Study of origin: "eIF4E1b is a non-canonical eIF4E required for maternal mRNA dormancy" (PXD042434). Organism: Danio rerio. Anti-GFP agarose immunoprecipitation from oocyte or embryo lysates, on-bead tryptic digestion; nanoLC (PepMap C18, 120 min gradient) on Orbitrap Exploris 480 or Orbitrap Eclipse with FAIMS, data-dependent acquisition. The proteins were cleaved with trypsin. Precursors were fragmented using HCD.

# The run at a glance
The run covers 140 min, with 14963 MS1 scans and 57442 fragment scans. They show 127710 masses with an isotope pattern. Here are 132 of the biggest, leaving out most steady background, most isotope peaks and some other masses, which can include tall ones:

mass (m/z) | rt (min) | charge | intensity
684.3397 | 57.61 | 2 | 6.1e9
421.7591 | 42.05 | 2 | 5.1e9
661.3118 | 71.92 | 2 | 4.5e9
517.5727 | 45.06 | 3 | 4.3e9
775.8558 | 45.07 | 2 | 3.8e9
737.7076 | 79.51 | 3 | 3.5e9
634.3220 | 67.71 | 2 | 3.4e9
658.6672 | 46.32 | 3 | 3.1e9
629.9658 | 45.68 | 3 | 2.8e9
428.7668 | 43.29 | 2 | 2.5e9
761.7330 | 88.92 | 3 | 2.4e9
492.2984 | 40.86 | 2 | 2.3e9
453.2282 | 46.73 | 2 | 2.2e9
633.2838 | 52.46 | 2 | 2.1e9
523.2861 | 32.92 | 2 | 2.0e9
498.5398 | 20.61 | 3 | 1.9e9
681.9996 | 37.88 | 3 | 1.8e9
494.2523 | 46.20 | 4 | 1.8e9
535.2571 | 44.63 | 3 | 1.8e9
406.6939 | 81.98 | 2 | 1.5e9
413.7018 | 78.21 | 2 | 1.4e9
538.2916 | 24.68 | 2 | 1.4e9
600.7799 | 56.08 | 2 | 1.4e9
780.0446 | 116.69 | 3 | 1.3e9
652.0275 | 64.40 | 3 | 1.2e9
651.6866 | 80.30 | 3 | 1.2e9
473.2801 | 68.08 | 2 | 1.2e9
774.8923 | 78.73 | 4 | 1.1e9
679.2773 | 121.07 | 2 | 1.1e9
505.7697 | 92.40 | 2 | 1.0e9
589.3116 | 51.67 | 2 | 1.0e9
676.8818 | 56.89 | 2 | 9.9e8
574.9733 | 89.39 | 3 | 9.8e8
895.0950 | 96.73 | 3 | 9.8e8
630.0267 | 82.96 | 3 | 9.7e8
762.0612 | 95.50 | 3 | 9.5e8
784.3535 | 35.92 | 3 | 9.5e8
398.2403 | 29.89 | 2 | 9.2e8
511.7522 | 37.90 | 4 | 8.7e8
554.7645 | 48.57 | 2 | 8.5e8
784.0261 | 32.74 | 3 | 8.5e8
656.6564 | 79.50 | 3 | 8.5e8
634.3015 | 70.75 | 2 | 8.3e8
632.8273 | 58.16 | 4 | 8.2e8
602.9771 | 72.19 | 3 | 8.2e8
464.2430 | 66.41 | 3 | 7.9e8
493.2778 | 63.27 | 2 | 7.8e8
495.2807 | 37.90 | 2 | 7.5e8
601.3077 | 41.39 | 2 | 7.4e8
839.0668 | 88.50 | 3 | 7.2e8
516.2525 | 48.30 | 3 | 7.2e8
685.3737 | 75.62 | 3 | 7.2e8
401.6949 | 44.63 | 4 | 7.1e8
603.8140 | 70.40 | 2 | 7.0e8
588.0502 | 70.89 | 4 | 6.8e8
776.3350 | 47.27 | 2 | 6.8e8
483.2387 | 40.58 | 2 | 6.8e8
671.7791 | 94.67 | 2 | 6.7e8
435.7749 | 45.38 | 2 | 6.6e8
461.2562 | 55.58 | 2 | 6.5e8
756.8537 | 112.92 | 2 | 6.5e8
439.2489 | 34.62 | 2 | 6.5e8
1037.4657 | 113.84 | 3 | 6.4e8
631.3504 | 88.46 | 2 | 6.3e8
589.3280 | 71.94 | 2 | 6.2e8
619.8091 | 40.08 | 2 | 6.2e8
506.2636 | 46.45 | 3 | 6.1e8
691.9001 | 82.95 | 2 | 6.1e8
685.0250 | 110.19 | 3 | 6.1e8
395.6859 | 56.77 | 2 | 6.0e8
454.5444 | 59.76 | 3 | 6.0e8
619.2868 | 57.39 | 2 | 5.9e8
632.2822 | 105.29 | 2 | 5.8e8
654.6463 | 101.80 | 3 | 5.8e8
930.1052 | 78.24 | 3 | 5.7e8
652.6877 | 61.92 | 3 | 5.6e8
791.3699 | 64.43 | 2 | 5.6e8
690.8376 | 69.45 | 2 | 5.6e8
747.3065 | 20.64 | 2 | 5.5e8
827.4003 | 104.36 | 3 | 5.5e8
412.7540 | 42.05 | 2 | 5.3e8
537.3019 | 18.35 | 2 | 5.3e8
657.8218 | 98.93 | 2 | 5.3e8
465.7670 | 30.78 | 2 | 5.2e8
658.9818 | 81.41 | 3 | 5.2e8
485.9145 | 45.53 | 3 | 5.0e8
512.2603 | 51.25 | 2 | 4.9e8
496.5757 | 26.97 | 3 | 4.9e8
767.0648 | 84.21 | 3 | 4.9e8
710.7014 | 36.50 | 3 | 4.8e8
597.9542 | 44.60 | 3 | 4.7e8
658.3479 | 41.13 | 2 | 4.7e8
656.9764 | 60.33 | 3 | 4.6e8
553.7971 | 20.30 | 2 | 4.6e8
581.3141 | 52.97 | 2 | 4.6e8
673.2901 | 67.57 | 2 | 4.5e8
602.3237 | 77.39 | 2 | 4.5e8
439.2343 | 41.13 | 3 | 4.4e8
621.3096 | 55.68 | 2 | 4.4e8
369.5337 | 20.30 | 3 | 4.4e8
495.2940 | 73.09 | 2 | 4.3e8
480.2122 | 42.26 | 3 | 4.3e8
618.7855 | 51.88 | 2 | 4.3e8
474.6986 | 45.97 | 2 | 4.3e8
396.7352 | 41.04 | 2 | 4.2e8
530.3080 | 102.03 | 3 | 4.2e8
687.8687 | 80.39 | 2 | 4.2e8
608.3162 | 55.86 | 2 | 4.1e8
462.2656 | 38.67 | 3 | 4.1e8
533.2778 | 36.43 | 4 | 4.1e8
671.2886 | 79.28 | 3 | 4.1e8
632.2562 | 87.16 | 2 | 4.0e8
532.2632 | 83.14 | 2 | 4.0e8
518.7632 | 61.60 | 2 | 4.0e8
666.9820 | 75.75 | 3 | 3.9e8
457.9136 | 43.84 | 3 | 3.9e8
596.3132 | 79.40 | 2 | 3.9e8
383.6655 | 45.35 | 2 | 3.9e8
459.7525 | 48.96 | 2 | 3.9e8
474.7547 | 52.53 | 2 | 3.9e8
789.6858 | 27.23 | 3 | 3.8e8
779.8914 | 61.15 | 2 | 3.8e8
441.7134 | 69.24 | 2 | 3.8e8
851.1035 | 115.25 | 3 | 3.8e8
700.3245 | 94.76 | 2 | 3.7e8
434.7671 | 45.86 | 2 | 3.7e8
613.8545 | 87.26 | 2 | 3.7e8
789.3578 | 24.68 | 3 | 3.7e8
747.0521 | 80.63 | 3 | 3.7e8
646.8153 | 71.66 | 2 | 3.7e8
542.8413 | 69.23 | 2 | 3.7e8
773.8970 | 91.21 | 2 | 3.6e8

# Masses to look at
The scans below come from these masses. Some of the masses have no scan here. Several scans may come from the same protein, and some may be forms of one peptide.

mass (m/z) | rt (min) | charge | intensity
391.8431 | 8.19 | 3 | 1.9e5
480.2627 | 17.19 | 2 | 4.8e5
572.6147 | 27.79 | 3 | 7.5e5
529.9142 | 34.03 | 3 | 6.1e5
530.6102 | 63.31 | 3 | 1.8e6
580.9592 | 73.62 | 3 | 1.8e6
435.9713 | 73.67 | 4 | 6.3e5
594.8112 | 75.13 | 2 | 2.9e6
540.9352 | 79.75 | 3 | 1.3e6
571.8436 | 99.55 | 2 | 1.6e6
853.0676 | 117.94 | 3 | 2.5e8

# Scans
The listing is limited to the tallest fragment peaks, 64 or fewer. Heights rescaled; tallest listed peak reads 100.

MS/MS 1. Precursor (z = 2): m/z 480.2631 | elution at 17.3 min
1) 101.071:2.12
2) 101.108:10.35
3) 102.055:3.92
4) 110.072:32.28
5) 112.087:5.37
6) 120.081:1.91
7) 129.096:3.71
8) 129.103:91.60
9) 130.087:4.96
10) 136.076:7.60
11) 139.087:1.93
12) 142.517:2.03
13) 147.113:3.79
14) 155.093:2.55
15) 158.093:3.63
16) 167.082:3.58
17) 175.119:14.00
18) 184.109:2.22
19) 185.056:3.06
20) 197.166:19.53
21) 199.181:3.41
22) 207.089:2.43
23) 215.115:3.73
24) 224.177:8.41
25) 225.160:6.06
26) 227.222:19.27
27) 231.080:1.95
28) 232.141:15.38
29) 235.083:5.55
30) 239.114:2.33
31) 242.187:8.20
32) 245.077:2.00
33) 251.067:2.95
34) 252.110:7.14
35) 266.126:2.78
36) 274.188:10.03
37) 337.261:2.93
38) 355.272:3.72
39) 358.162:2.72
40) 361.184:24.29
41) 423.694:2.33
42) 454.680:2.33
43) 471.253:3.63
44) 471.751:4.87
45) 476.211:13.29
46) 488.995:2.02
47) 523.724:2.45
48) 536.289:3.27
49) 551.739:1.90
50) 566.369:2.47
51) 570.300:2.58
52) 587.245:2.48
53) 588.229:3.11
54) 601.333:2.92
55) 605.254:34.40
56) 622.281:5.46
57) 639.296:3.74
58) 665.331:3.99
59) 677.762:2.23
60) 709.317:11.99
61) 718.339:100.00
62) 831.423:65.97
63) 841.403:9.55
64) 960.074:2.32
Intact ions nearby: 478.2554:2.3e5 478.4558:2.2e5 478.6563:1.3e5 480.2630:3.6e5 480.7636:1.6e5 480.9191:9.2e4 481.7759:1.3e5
Fragment matches:
175.12	y1
232.14	y2
361.18	y3
476.21	y4
605.25	y5
718.34	y6
831.42	y7
242.19	b2
355.27	b3
158.09	y1-NH3
215.12	y2-NH3
587.25	y5-H2O
588.23	y5-NH3
224.18	b2-H2O
225.16	b2-NH3
337.26	b3-H2O
101.11	a1
471.25	precursor-H2O++
471.75	precursor-NH3++
245.08	int ED
358.16	int IED
102.06	immonium E
112.09	immonium R-NH3
Likeliest peptide: KLIEDEGR (firm, 99%)

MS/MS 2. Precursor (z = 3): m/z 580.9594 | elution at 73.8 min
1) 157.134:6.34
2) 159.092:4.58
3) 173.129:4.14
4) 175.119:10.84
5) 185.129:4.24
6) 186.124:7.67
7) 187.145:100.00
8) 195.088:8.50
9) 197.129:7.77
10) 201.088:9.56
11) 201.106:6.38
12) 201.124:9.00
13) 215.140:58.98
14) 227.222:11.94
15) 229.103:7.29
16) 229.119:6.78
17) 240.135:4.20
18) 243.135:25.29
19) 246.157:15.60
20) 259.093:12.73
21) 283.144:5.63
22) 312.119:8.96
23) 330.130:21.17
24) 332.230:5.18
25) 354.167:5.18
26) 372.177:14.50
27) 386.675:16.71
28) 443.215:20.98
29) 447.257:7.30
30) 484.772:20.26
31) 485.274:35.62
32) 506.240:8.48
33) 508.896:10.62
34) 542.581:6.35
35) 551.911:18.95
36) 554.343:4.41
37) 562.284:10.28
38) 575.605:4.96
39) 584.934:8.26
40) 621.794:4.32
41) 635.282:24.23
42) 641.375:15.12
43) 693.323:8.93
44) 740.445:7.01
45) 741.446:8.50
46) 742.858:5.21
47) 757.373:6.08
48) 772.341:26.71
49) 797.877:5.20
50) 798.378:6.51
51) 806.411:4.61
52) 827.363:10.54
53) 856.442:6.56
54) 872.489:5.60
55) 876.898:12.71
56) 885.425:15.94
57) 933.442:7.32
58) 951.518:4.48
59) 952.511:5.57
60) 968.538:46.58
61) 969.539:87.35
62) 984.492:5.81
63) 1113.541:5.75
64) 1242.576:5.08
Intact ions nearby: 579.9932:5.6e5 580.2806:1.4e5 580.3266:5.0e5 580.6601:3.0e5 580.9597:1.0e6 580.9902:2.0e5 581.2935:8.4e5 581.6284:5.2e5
Fragment matches:
175.12	y1
246.16	y2
506.24	y4
635.28	y5
772.34	y6
386.68	y6++
885.43	y7
443.22	y7++
984.49	y8
1113.54	y9
1242.58	y10
621.79	y10++
742.86	y12++
757.37	b6
856.44	b7
797.88	y13-H2O++
798.38	y13-NH3++
240.14	b2-NH3
951.52	b8-H2O
354.17	int ELE-H2O
372.18	int ELE
Likeliest peptide: KQELEEVLHEMEAR (firm, 99%)
Likely interfering peptide: TIIEEAIPMVSGPKPR, charge 3, m/z 579.99; its peaks: b2 215.14, y5 554.34, y6 641.38, y7 740.45, y9 968.54

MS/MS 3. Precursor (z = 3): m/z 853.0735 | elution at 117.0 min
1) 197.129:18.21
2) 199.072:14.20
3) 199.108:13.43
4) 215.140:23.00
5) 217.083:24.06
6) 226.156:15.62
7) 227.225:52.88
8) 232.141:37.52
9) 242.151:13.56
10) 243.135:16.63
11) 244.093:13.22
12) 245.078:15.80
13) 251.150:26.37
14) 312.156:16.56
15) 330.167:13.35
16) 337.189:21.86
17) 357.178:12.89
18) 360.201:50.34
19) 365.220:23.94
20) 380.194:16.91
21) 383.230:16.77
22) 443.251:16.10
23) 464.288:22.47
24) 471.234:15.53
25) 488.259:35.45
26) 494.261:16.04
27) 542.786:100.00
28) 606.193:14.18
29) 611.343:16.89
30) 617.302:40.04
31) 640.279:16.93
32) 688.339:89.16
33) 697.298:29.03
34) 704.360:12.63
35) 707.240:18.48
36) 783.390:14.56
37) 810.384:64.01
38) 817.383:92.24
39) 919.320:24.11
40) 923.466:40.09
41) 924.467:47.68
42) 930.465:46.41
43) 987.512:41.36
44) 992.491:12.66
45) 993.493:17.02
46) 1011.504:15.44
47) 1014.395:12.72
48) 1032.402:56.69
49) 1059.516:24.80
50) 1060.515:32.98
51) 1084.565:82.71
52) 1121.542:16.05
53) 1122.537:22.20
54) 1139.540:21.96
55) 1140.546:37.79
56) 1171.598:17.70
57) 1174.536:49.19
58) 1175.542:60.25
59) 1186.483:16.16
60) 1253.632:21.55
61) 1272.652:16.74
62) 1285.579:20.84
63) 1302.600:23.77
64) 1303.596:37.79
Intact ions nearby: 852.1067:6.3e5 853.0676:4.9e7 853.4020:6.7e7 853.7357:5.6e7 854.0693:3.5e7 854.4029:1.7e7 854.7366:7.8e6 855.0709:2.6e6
Fragment matches:
232.14	y2
360.20	y4
488.26	y5
617.30	y6
688.34	y7
817.38	y8
930.47	y9
1059.52	y10
1174.54	y11
251.15	b2
380.19	b3
640.28	b5
697.30	b6
810.38	b7
923.47	b8
1139.54	b10
471.23	y5-NH3
1285.58	y12-H2O
992.49	b9-H2O
1121.54	b10-H2O
199.07	int SE-H2O
215.14	int EL-CO
217.08	int SE
243.14	int EL
245.08	int Q(deam)D
312.16	int LSE-H2O
330.17	int LSE
443.25	int LLSE
924.47	b8 isotope
993.49	b9-H2O isotope
1060.52	y10 isotope
1122.54	b10-H2O isotope
1140.55	b10 isotope
1175.54	y11 isotope
Likeliest peptide: IHEMEGLLSELQ(deam)DELEAEQGAGR isolated at M+2 (fair, 80%); or IHEMEGLLSELQDELEAEQGAGR isolated at M+3 (speculative, 5%)
The extra dalton could be deamidation or an isotope peak.

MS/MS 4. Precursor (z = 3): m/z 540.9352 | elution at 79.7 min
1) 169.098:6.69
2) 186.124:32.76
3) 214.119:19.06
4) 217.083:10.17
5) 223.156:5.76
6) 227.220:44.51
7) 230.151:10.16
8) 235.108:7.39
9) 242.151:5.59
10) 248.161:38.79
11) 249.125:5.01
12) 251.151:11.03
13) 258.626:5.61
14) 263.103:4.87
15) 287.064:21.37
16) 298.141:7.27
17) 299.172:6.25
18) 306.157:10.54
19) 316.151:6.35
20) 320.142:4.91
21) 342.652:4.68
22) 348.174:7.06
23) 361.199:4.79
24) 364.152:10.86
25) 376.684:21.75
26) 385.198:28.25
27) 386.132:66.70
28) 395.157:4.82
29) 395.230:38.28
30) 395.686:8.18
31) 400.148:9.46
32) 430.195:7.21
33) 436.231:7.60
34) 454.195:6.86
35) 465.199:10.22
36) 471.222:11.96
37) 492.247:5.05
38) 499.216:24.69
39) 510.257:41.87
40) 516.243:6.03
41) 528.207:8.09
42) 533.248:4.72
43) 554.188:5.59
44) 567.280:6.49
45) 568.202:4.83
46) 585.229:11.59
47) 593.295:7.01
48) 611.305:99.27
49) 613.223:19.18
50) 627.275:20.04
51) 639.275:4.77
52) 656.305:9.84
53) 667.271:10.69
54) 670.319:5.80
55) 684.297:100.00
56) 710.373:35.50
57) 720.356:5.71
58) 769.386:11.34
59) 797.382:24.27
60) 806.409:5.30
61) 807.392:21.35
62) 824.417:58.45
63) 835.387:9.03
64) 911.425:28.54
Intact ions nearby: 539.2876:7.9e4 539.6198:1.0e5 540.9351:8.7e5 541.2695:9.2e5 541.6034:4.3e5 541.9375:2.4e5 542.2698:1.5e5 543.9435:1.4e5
Fragment matches:
248.16	y2
395.23	y3
510.26	y4
611.31	y5
306.16	y5++
710.37	y6
824.42	y7
386.13	b3
499.22	b4
627.28	b5
684.30	b6
342.65	b6++
797.38	b7
911.43	b8
230.15	y2-H2O
492.25	y4-H2O
593.30	y5-H2O
806.41	y7-H2O
807.39	y7-NH3
667.27	b6-NH3
471.22	a4
656.31	a6
769.39	a7
186.12	int NV-CO
214.12	int NV
217.08	int TD
223.16	int HL-CO
235.11	int DF-CO
242.15	int LQ
249.13	int FT
251.15	int HL
263.10	int DF
287.06	int C[+45.9877]H
298.14	int VTD-H2O
299.17	int LQG
316.15	int VTD
364.15	int TDF
400.15	int C[+45.9877]HL
430.20	int NVTD
436.23	int HLQG
465.20	int TDFT
528.21	int C[+45.9877]HLQ
Likeliest peptide: VC[+45.9877]HLQGINVTDFTK (good, 90%)

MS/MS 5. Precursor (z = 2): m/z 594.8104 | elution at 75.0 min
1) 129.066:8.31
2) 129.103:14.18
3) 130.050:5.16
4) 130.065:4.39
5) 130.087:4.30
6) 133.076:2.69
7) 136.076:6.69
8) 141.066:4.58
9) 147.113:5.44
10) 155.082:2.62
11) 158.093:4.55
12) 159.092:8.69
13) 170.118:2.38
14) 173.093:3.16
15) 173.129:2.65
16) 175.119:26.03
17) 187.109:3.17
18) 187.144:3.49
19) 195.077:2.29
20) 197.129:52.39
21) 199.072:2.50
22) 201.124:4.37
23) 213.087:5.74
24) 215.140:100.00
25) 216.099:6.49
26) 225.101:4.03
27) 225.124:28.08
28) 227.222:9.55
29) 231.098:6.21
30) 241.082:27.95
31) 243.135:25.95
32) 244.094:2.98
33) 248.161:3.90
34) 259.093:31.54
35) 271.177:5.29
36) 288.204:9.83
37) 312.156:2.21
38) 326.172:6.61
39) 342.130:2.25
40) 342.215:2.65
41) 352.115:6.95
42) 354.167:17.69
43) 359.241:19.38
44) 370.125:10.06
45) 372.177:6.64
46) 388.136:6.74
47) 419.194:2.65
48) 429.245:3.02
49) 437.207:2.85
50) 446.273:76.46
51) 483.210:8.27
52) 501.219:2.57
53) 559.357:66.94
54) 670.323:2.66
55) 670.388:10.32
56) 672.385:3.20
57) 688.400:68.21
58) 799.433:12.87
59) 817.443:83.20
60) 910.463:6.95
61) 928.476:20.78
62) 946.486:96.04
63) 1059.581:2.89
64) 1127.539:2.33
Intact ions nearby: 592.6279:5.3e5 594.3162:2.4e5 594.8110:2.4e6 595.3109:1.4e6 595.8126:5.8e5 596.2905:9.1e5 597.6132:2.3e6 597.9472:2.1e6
Fragment matches:
175.12	y1
288.20	y2
359.24	y3
446.27	y4
559.36	y5
688.40	y6
817.44	y7
946.49	y8
243.14	b2
372.18	b3
501.22	b4
158.09	y1-NH3
271.18	y2-NH3
342.22	y3-NH3
429.25	y4-NH3
670.39	y6-H2O
799.43	y7-H2O
928.48	y8-H2O
225.12	b2-H2O
354.17	b3-H2O
483.21	b4-H2O
215.14	a2
173.13	int LS-CO
201.12	int LS
231.10	int EE-CO
241.08	int EE-H2O
259.09	int EE
370.13	int EEE-H2O
388.14	int EEE
Likeliest peptide: ELEEELSALR (firm, 99%)

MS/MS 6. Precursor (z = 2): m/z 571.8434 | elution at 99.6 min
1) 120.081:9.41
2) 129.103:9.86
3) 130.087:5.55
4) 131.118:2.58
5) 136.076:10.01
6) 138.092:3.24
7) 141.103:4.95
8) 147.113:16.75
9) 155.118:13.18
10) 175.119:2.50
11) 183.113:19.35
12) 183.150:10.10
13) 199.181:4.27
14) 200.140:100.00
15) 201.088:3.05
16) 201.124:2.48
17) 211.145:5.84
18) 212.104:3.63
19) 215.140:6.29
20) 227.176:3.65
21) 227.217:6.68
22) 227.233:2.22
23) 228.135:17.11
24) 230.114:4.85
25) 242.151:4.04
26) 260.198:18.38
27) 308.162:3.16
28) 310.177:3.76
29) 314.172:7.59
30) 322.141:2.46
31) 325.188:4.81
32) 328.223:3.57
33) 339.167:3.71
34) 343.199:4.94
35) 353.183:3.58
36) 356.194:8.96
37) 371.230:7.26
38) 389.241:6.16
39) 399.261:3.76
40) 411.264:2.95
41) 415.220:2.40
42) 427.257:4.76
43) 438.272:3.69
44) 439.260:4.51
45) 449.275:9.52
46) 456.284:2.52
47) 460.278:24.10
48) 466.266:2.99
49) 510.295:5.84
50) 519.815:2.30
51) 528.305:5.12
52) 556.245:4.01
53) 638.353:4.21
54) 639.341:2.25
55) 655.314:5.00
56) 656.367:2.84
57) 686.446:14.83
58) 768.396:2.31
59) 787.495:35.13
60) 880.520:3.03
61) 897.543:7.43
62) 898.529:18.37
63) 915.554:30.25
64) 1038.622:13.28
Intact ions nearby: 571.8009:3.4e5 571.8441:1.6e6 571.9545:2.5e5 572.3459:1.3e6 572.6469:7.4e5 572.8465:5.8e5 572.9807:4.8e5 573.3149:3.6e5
Fragment matches:
147.11	y1
260.20	y2
389.24	y3
460.28	y4
686.45	y6
787.50	y7
915.55	y8
228.14	b2
356.19	b3
129.10	y1-H2O
130.09	y1-NH3
371.23	y3-H2O
897.54	y8-H2O
898.53	y8-NH3
449.28	y8-H2O++
339.17	b3-NH3
200.14	a2
199.18	int LI-CO
201.09	int AE
212.10	int QT-H2O
215.14	int TL
227.18	int LI
230.11	int QT
242.15	int LQ
314.17	int IAE
328.22	int TLI
343.20	int LQT
399.26	int TLIA
427.26	int LIAE
456.28	int LQTL
Likeliest peptide: NLQTLIAELK (firm, 99%)
Likely interfering peptide: NLPIYSEEIVDMYK, charge 3, m/z 571.95; its peaks: y2 310.18, b3 325.19, b4 438.27, y4 556.25, y5 655.31, y6 768.40

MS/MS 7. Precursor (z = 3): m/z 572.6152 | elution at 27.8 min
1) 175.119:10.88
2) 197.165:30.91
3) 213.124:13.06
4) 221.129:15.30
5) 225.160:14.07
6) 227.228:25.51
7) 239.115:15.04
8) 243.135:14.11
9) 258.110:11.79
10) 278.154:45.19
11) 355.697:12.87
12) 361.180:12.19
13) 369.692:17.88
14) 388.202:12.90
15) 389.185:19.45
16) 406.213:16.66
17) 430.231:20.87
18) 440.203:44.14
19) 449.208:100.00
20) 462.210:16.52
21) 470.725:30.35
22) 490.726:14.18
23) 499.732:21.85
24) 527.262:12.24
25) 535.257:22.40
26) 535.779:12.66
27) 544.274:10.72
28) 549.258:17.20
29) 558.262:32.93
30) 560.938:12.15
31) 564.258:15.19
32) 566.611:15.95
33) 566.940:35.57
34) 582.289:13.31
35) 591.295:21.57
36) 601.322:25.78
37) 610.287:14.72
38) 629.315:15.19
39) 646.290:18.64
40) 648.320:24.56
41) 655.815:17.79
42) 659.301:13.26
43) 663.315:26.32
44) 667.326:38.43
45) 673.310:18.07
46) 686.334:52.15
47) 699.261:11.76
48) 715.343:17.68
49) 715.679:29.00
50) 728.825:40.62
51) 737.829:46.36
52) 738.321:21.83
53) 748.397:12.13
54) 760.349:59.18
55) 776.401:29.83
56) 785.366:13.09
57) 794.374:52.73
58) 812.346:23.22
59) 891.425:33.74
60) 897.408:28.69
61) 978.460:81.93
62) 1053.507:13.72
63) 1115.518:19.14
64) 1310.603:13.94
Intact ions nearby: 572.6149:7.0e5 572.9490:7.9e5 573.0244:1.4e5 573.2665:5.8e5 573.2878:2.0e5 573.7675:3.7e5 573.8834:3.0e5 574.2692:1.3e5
Fragment matches:
278.15	y2
406.21	y3
535.26	y4
663.32	y5
776.40	y6
891.43	y7
978.46	y8
1115.52	y9
558.26	y9++
673.31	y11++
449.21	y11+++
737.83	y12++
794.37	y13++
601.32	b5
369.69	b6++
470.73	b8++
527.26	b9++
591.30	b10++
655.82	b11++
785.37	b13++
388.20	y3-H2O
389.19	y3-NH3
646.29	y5-NH3
549.26	y9-H2O++
728.83	y12-H2O++
225.16	b2-NH3
361.18	b6-NH3++
462.21	b8-NH3++
582.29	b10-H2O++
566.61	precursor-H2O+++
566.94	precursor-NH3+++
243.14	int LE
258.11	int QE
Likeliest peptide: KLETEHSDLQEQMK (firm, 99%)

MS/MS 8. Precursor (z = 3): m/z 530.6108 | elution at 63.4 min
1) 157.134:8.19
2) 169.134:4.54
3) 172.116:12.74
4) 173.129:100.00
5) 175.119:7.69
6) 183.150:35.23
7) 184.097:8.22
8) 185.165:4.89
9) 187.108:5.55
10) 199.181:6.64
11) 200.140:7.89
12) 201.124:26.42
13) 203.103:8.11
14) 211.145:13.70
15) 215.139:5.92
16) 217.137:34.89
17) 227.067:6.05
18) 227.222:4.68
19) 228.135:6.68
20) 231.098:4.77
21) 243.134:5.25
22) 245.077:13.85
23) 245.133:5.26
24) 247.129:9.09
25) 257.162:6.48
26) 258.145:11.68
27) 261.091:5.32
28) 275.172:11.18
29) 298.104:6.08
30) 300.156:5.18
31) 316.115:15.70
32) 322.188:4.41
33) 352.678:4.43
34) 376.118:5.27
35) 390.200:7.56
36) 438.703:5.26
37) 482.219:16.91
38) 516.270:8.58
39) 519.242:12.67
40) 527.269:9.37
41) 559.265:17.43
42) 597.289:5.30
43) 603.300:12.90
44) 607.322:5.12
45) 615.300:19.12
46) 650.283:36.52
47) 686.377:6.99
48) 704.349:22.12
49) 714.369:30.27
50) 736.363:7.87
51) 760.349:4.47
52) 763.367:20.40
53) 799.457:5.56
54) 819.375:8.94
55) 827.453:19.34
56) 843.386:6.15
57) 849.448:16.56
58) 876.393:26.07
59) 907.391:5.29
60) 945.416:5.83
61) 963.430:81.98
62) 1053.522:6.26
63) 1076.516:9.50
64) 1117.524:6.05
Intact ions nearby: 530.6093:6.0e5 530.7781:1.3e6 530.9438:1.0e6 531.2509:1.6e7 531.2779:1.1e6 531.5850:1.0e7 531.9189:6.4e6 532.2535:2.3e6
Fragment matches:
275.17	y2
390.20	y3
519.24	y4
650.28	y5
763.37	y6
615.30	b5
714.37	b6
827.45	b7
257.16	y2-H2O
258.15	y2-NH3
597.29	b5-H2O
686.38	a6
799.46	a7
376.12	int MED
Likeliest peptide: KLEEDVLIMEDQK (firm, 98%)

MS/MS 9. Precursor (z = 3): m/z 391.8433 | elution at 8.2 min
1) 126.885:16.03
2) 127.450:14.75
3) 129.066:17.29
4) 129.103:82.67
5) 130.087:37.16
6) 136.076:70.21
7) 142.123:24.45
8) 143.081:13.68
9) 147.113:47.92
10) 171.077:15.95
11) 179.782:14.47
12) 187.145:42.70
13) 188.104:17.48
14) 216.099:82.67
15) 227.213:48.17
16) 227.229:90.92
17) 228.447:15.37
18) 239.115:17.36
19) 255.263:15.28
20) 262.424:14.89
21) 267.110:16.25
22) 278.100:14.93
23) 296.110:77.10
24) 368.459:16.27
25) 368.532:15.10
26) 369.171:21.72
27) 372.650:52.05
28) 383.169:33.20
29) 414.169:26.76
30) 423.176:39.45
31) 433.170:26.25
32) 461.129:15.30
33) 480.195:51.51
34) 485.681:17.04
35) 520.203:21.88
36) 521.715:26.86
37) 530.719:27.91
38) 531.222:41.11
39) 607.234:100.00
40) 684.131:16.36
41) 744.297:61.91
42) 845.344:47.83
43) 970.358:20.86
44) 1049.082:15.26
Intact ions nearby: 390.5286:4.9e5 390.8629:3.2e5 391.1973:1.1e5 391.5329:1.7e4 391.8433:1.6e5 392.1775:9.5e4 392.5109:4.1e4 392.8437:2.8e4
Fragment matches:
147.11	y1
296.11	y2
433.17	y3
520.20	y4
607.23	y5
744.30	y6
372.65	y6++
845.34	y7
423.18	y7++
480.20	y8++
530.72	y9++
129.10	y1-H2O
130.09	y1-NH3
278.10	y2-H2O
414.17	y7-H2O++
521.72	y9-H2O++
187.15	a2
188.10	int TN-CO
216.10	int TN
239.12	int TH
461.13	int SSHC[+45.9877]
Likeliest peptide: LTNTHSSHC[+45.9877]K (good, 90%)

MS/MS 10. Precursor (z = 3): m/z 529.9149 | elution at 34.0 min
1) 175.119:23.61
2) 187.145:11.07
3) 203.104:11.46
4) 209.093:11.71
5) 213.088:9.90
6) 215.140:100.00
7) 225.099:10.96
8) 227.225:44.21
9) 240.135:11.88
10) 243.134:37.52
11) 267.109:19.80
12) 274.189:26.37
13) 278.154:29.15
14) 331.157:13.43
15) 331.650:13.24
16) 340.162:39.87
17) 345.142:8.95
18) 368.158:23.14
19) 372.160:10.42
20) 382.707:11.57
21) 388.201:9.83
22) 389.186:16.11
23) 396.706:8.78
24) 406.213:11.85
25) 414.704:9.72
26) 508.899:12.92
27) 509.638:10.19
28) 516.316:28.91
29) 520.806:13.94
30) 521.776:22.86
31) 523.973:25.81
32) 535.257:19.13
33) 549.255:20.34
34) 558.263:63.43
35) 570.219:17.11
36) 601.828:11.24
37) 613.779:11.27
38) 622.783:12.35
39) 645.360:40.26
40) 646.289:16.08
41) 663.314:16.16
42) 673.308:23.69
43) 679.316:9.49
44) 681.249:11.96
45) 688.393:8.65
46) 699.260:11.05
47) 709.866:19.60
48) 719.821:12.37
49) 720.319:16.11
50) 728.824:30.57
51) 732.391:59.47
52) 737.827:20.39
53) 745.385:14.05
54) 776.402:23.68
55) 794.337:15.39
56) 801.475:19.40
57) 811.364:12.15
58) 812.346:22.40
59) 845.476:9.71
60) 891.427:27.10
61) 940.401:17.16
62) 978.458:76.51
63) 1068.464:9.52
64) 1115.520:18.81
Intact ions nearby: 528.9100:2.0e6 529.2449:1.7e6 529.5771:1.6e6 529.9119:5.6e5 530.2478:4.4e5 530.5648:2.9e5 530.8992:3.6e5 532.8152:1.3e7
Against scan 7, the neutral mass is about 128.10 Da lighter. Recurring here: that scan's y5, y6, y7, y8, y9, y9++, y11++ and y12++.
Fragment matches:
278.15	y2
406.21	y3
535.26	y4
663.31	y5
776.40	y6
891.43	y7
978.46	y8
1115.52	y9
558.26	y9++
622.78	y10++
673.31	y11++
737.83	y12++
243.13	b2
812.35	b7
388.20	y3-H2O
389.19	y3-NH3
646.29	y5-NH3
549.26	y9-H2O++
613.78	y10-H2O++
728.82	y12-H2O++
794.34	b7-H2O
215.14	a2
225.10	int HS
267.11	int EH
368.16	int TEH
Likeliest peptide: LETEHSDLQEQMK (firm, 99%)

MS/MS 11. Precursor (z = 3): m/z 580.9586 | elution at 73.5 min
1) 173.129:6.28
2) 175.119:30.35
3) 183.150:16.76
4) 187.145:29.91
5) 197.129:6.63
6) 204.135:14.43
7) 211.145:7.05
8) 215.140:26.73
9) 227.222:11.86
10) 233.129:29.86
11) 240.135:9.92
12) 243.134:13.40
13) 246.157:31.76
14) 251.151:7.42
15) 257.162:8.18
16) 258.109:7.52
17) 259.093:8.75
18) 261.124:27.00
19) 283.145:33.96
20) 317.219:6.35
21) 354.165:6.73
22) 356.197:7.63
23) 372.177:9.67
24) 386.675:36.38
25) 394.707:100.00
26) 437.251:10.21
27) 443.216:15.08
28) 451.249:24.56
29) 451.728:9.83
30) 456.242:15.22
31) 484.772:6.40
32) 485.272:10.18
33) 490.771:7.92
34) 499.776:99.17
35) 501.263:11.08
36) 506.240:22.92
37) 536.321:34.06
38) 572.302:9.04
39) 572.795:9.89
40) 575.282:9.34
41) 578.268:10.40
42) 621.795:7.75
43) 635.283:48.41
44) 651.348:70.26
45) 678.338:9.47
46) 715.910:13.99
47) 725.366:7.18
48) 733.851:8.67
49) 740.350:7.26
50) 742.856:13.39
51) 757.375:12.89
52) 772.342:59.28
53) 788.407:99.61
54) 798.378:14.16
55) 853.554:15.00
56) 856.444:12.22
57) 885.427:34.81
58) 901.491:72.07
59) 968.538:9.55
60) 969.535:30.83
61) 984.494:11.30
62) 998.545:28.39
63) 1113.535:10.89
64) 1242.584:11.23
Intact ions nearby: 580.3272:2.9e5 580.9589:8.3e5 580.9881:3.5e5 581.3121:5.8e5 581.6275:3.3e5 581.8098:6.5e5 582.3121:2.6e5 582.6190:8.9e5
Same precursor as scan 2 and at about the same time. Shared peaks include that scan's y6++, y7, y7++, y8, y9, y10, y10++ and y12++.
Fragment matches:
175.12	y1
246.16	y2
506.24	y4
635.28	y5
772.34	y6
386.68	y6++
885.43	y7
443.22	y7++
984.49	y8
1113.54	y9
1242.58	y10
621.80	y10++
678.34	y11++
742.86	y12++
257.16	b2
757.38	b6
856.44	b7
969.54	b8
485.27	b8++
733.85	y12-H2O++
798.38	y13-NH3++
240.14	b2-NH3
740.35	b6-NH3
575.28	precursor-NH3+++
354.17	int ELE-H2O
372.18	int ELE
Likeliest peptide: KQELEEVLHEMEAR (firm, 99%)

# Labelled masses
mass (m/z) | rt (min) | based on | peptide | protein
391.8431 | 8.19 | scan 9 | LTNTHSSHC[+45.9877]K | myh11b
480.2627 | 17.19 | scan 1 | KLIEDEGR | myh11b
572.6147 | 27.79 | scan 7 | KLETEHSDLQEQMK | myh11b
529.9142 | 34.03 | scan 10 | LETEHSDLQEQMK | myh11b
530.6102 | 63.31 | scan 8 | KLEEDVLIMEDQK | myh11b
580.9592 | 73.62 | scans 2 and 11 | KQELEEVLHEMEAR | myh11b
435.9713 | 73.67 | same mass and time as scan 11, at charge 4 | KQELEEVLHEMEAR | myh11b
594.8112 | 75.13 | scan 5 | ELEEELSALR | myh11b
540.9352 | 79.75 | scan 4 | VC[+45.9877]HLQGINVTDFTK | myh11b
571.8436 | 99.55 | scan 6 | NLQTLIAELK | myh11b
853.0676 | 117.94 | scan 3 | IHEMEGLLSELQ(deam)DELEAEQGAGR isolated at M+2 (uncertain) | myh11b

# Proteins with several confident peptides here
- Scans 1, 2, 3, 4, 5, 6, 7, 8, 9, 10 and 11: 10 peptides of Myosin-11 isoform X1 (myh11b, A0A8M6Z539). These scans cover residues 396-409, 568-577, 934-947, 999-1011, 1076-1099, 1130-1152, 1160-1169 and 1198-1205 of its 2005 residues.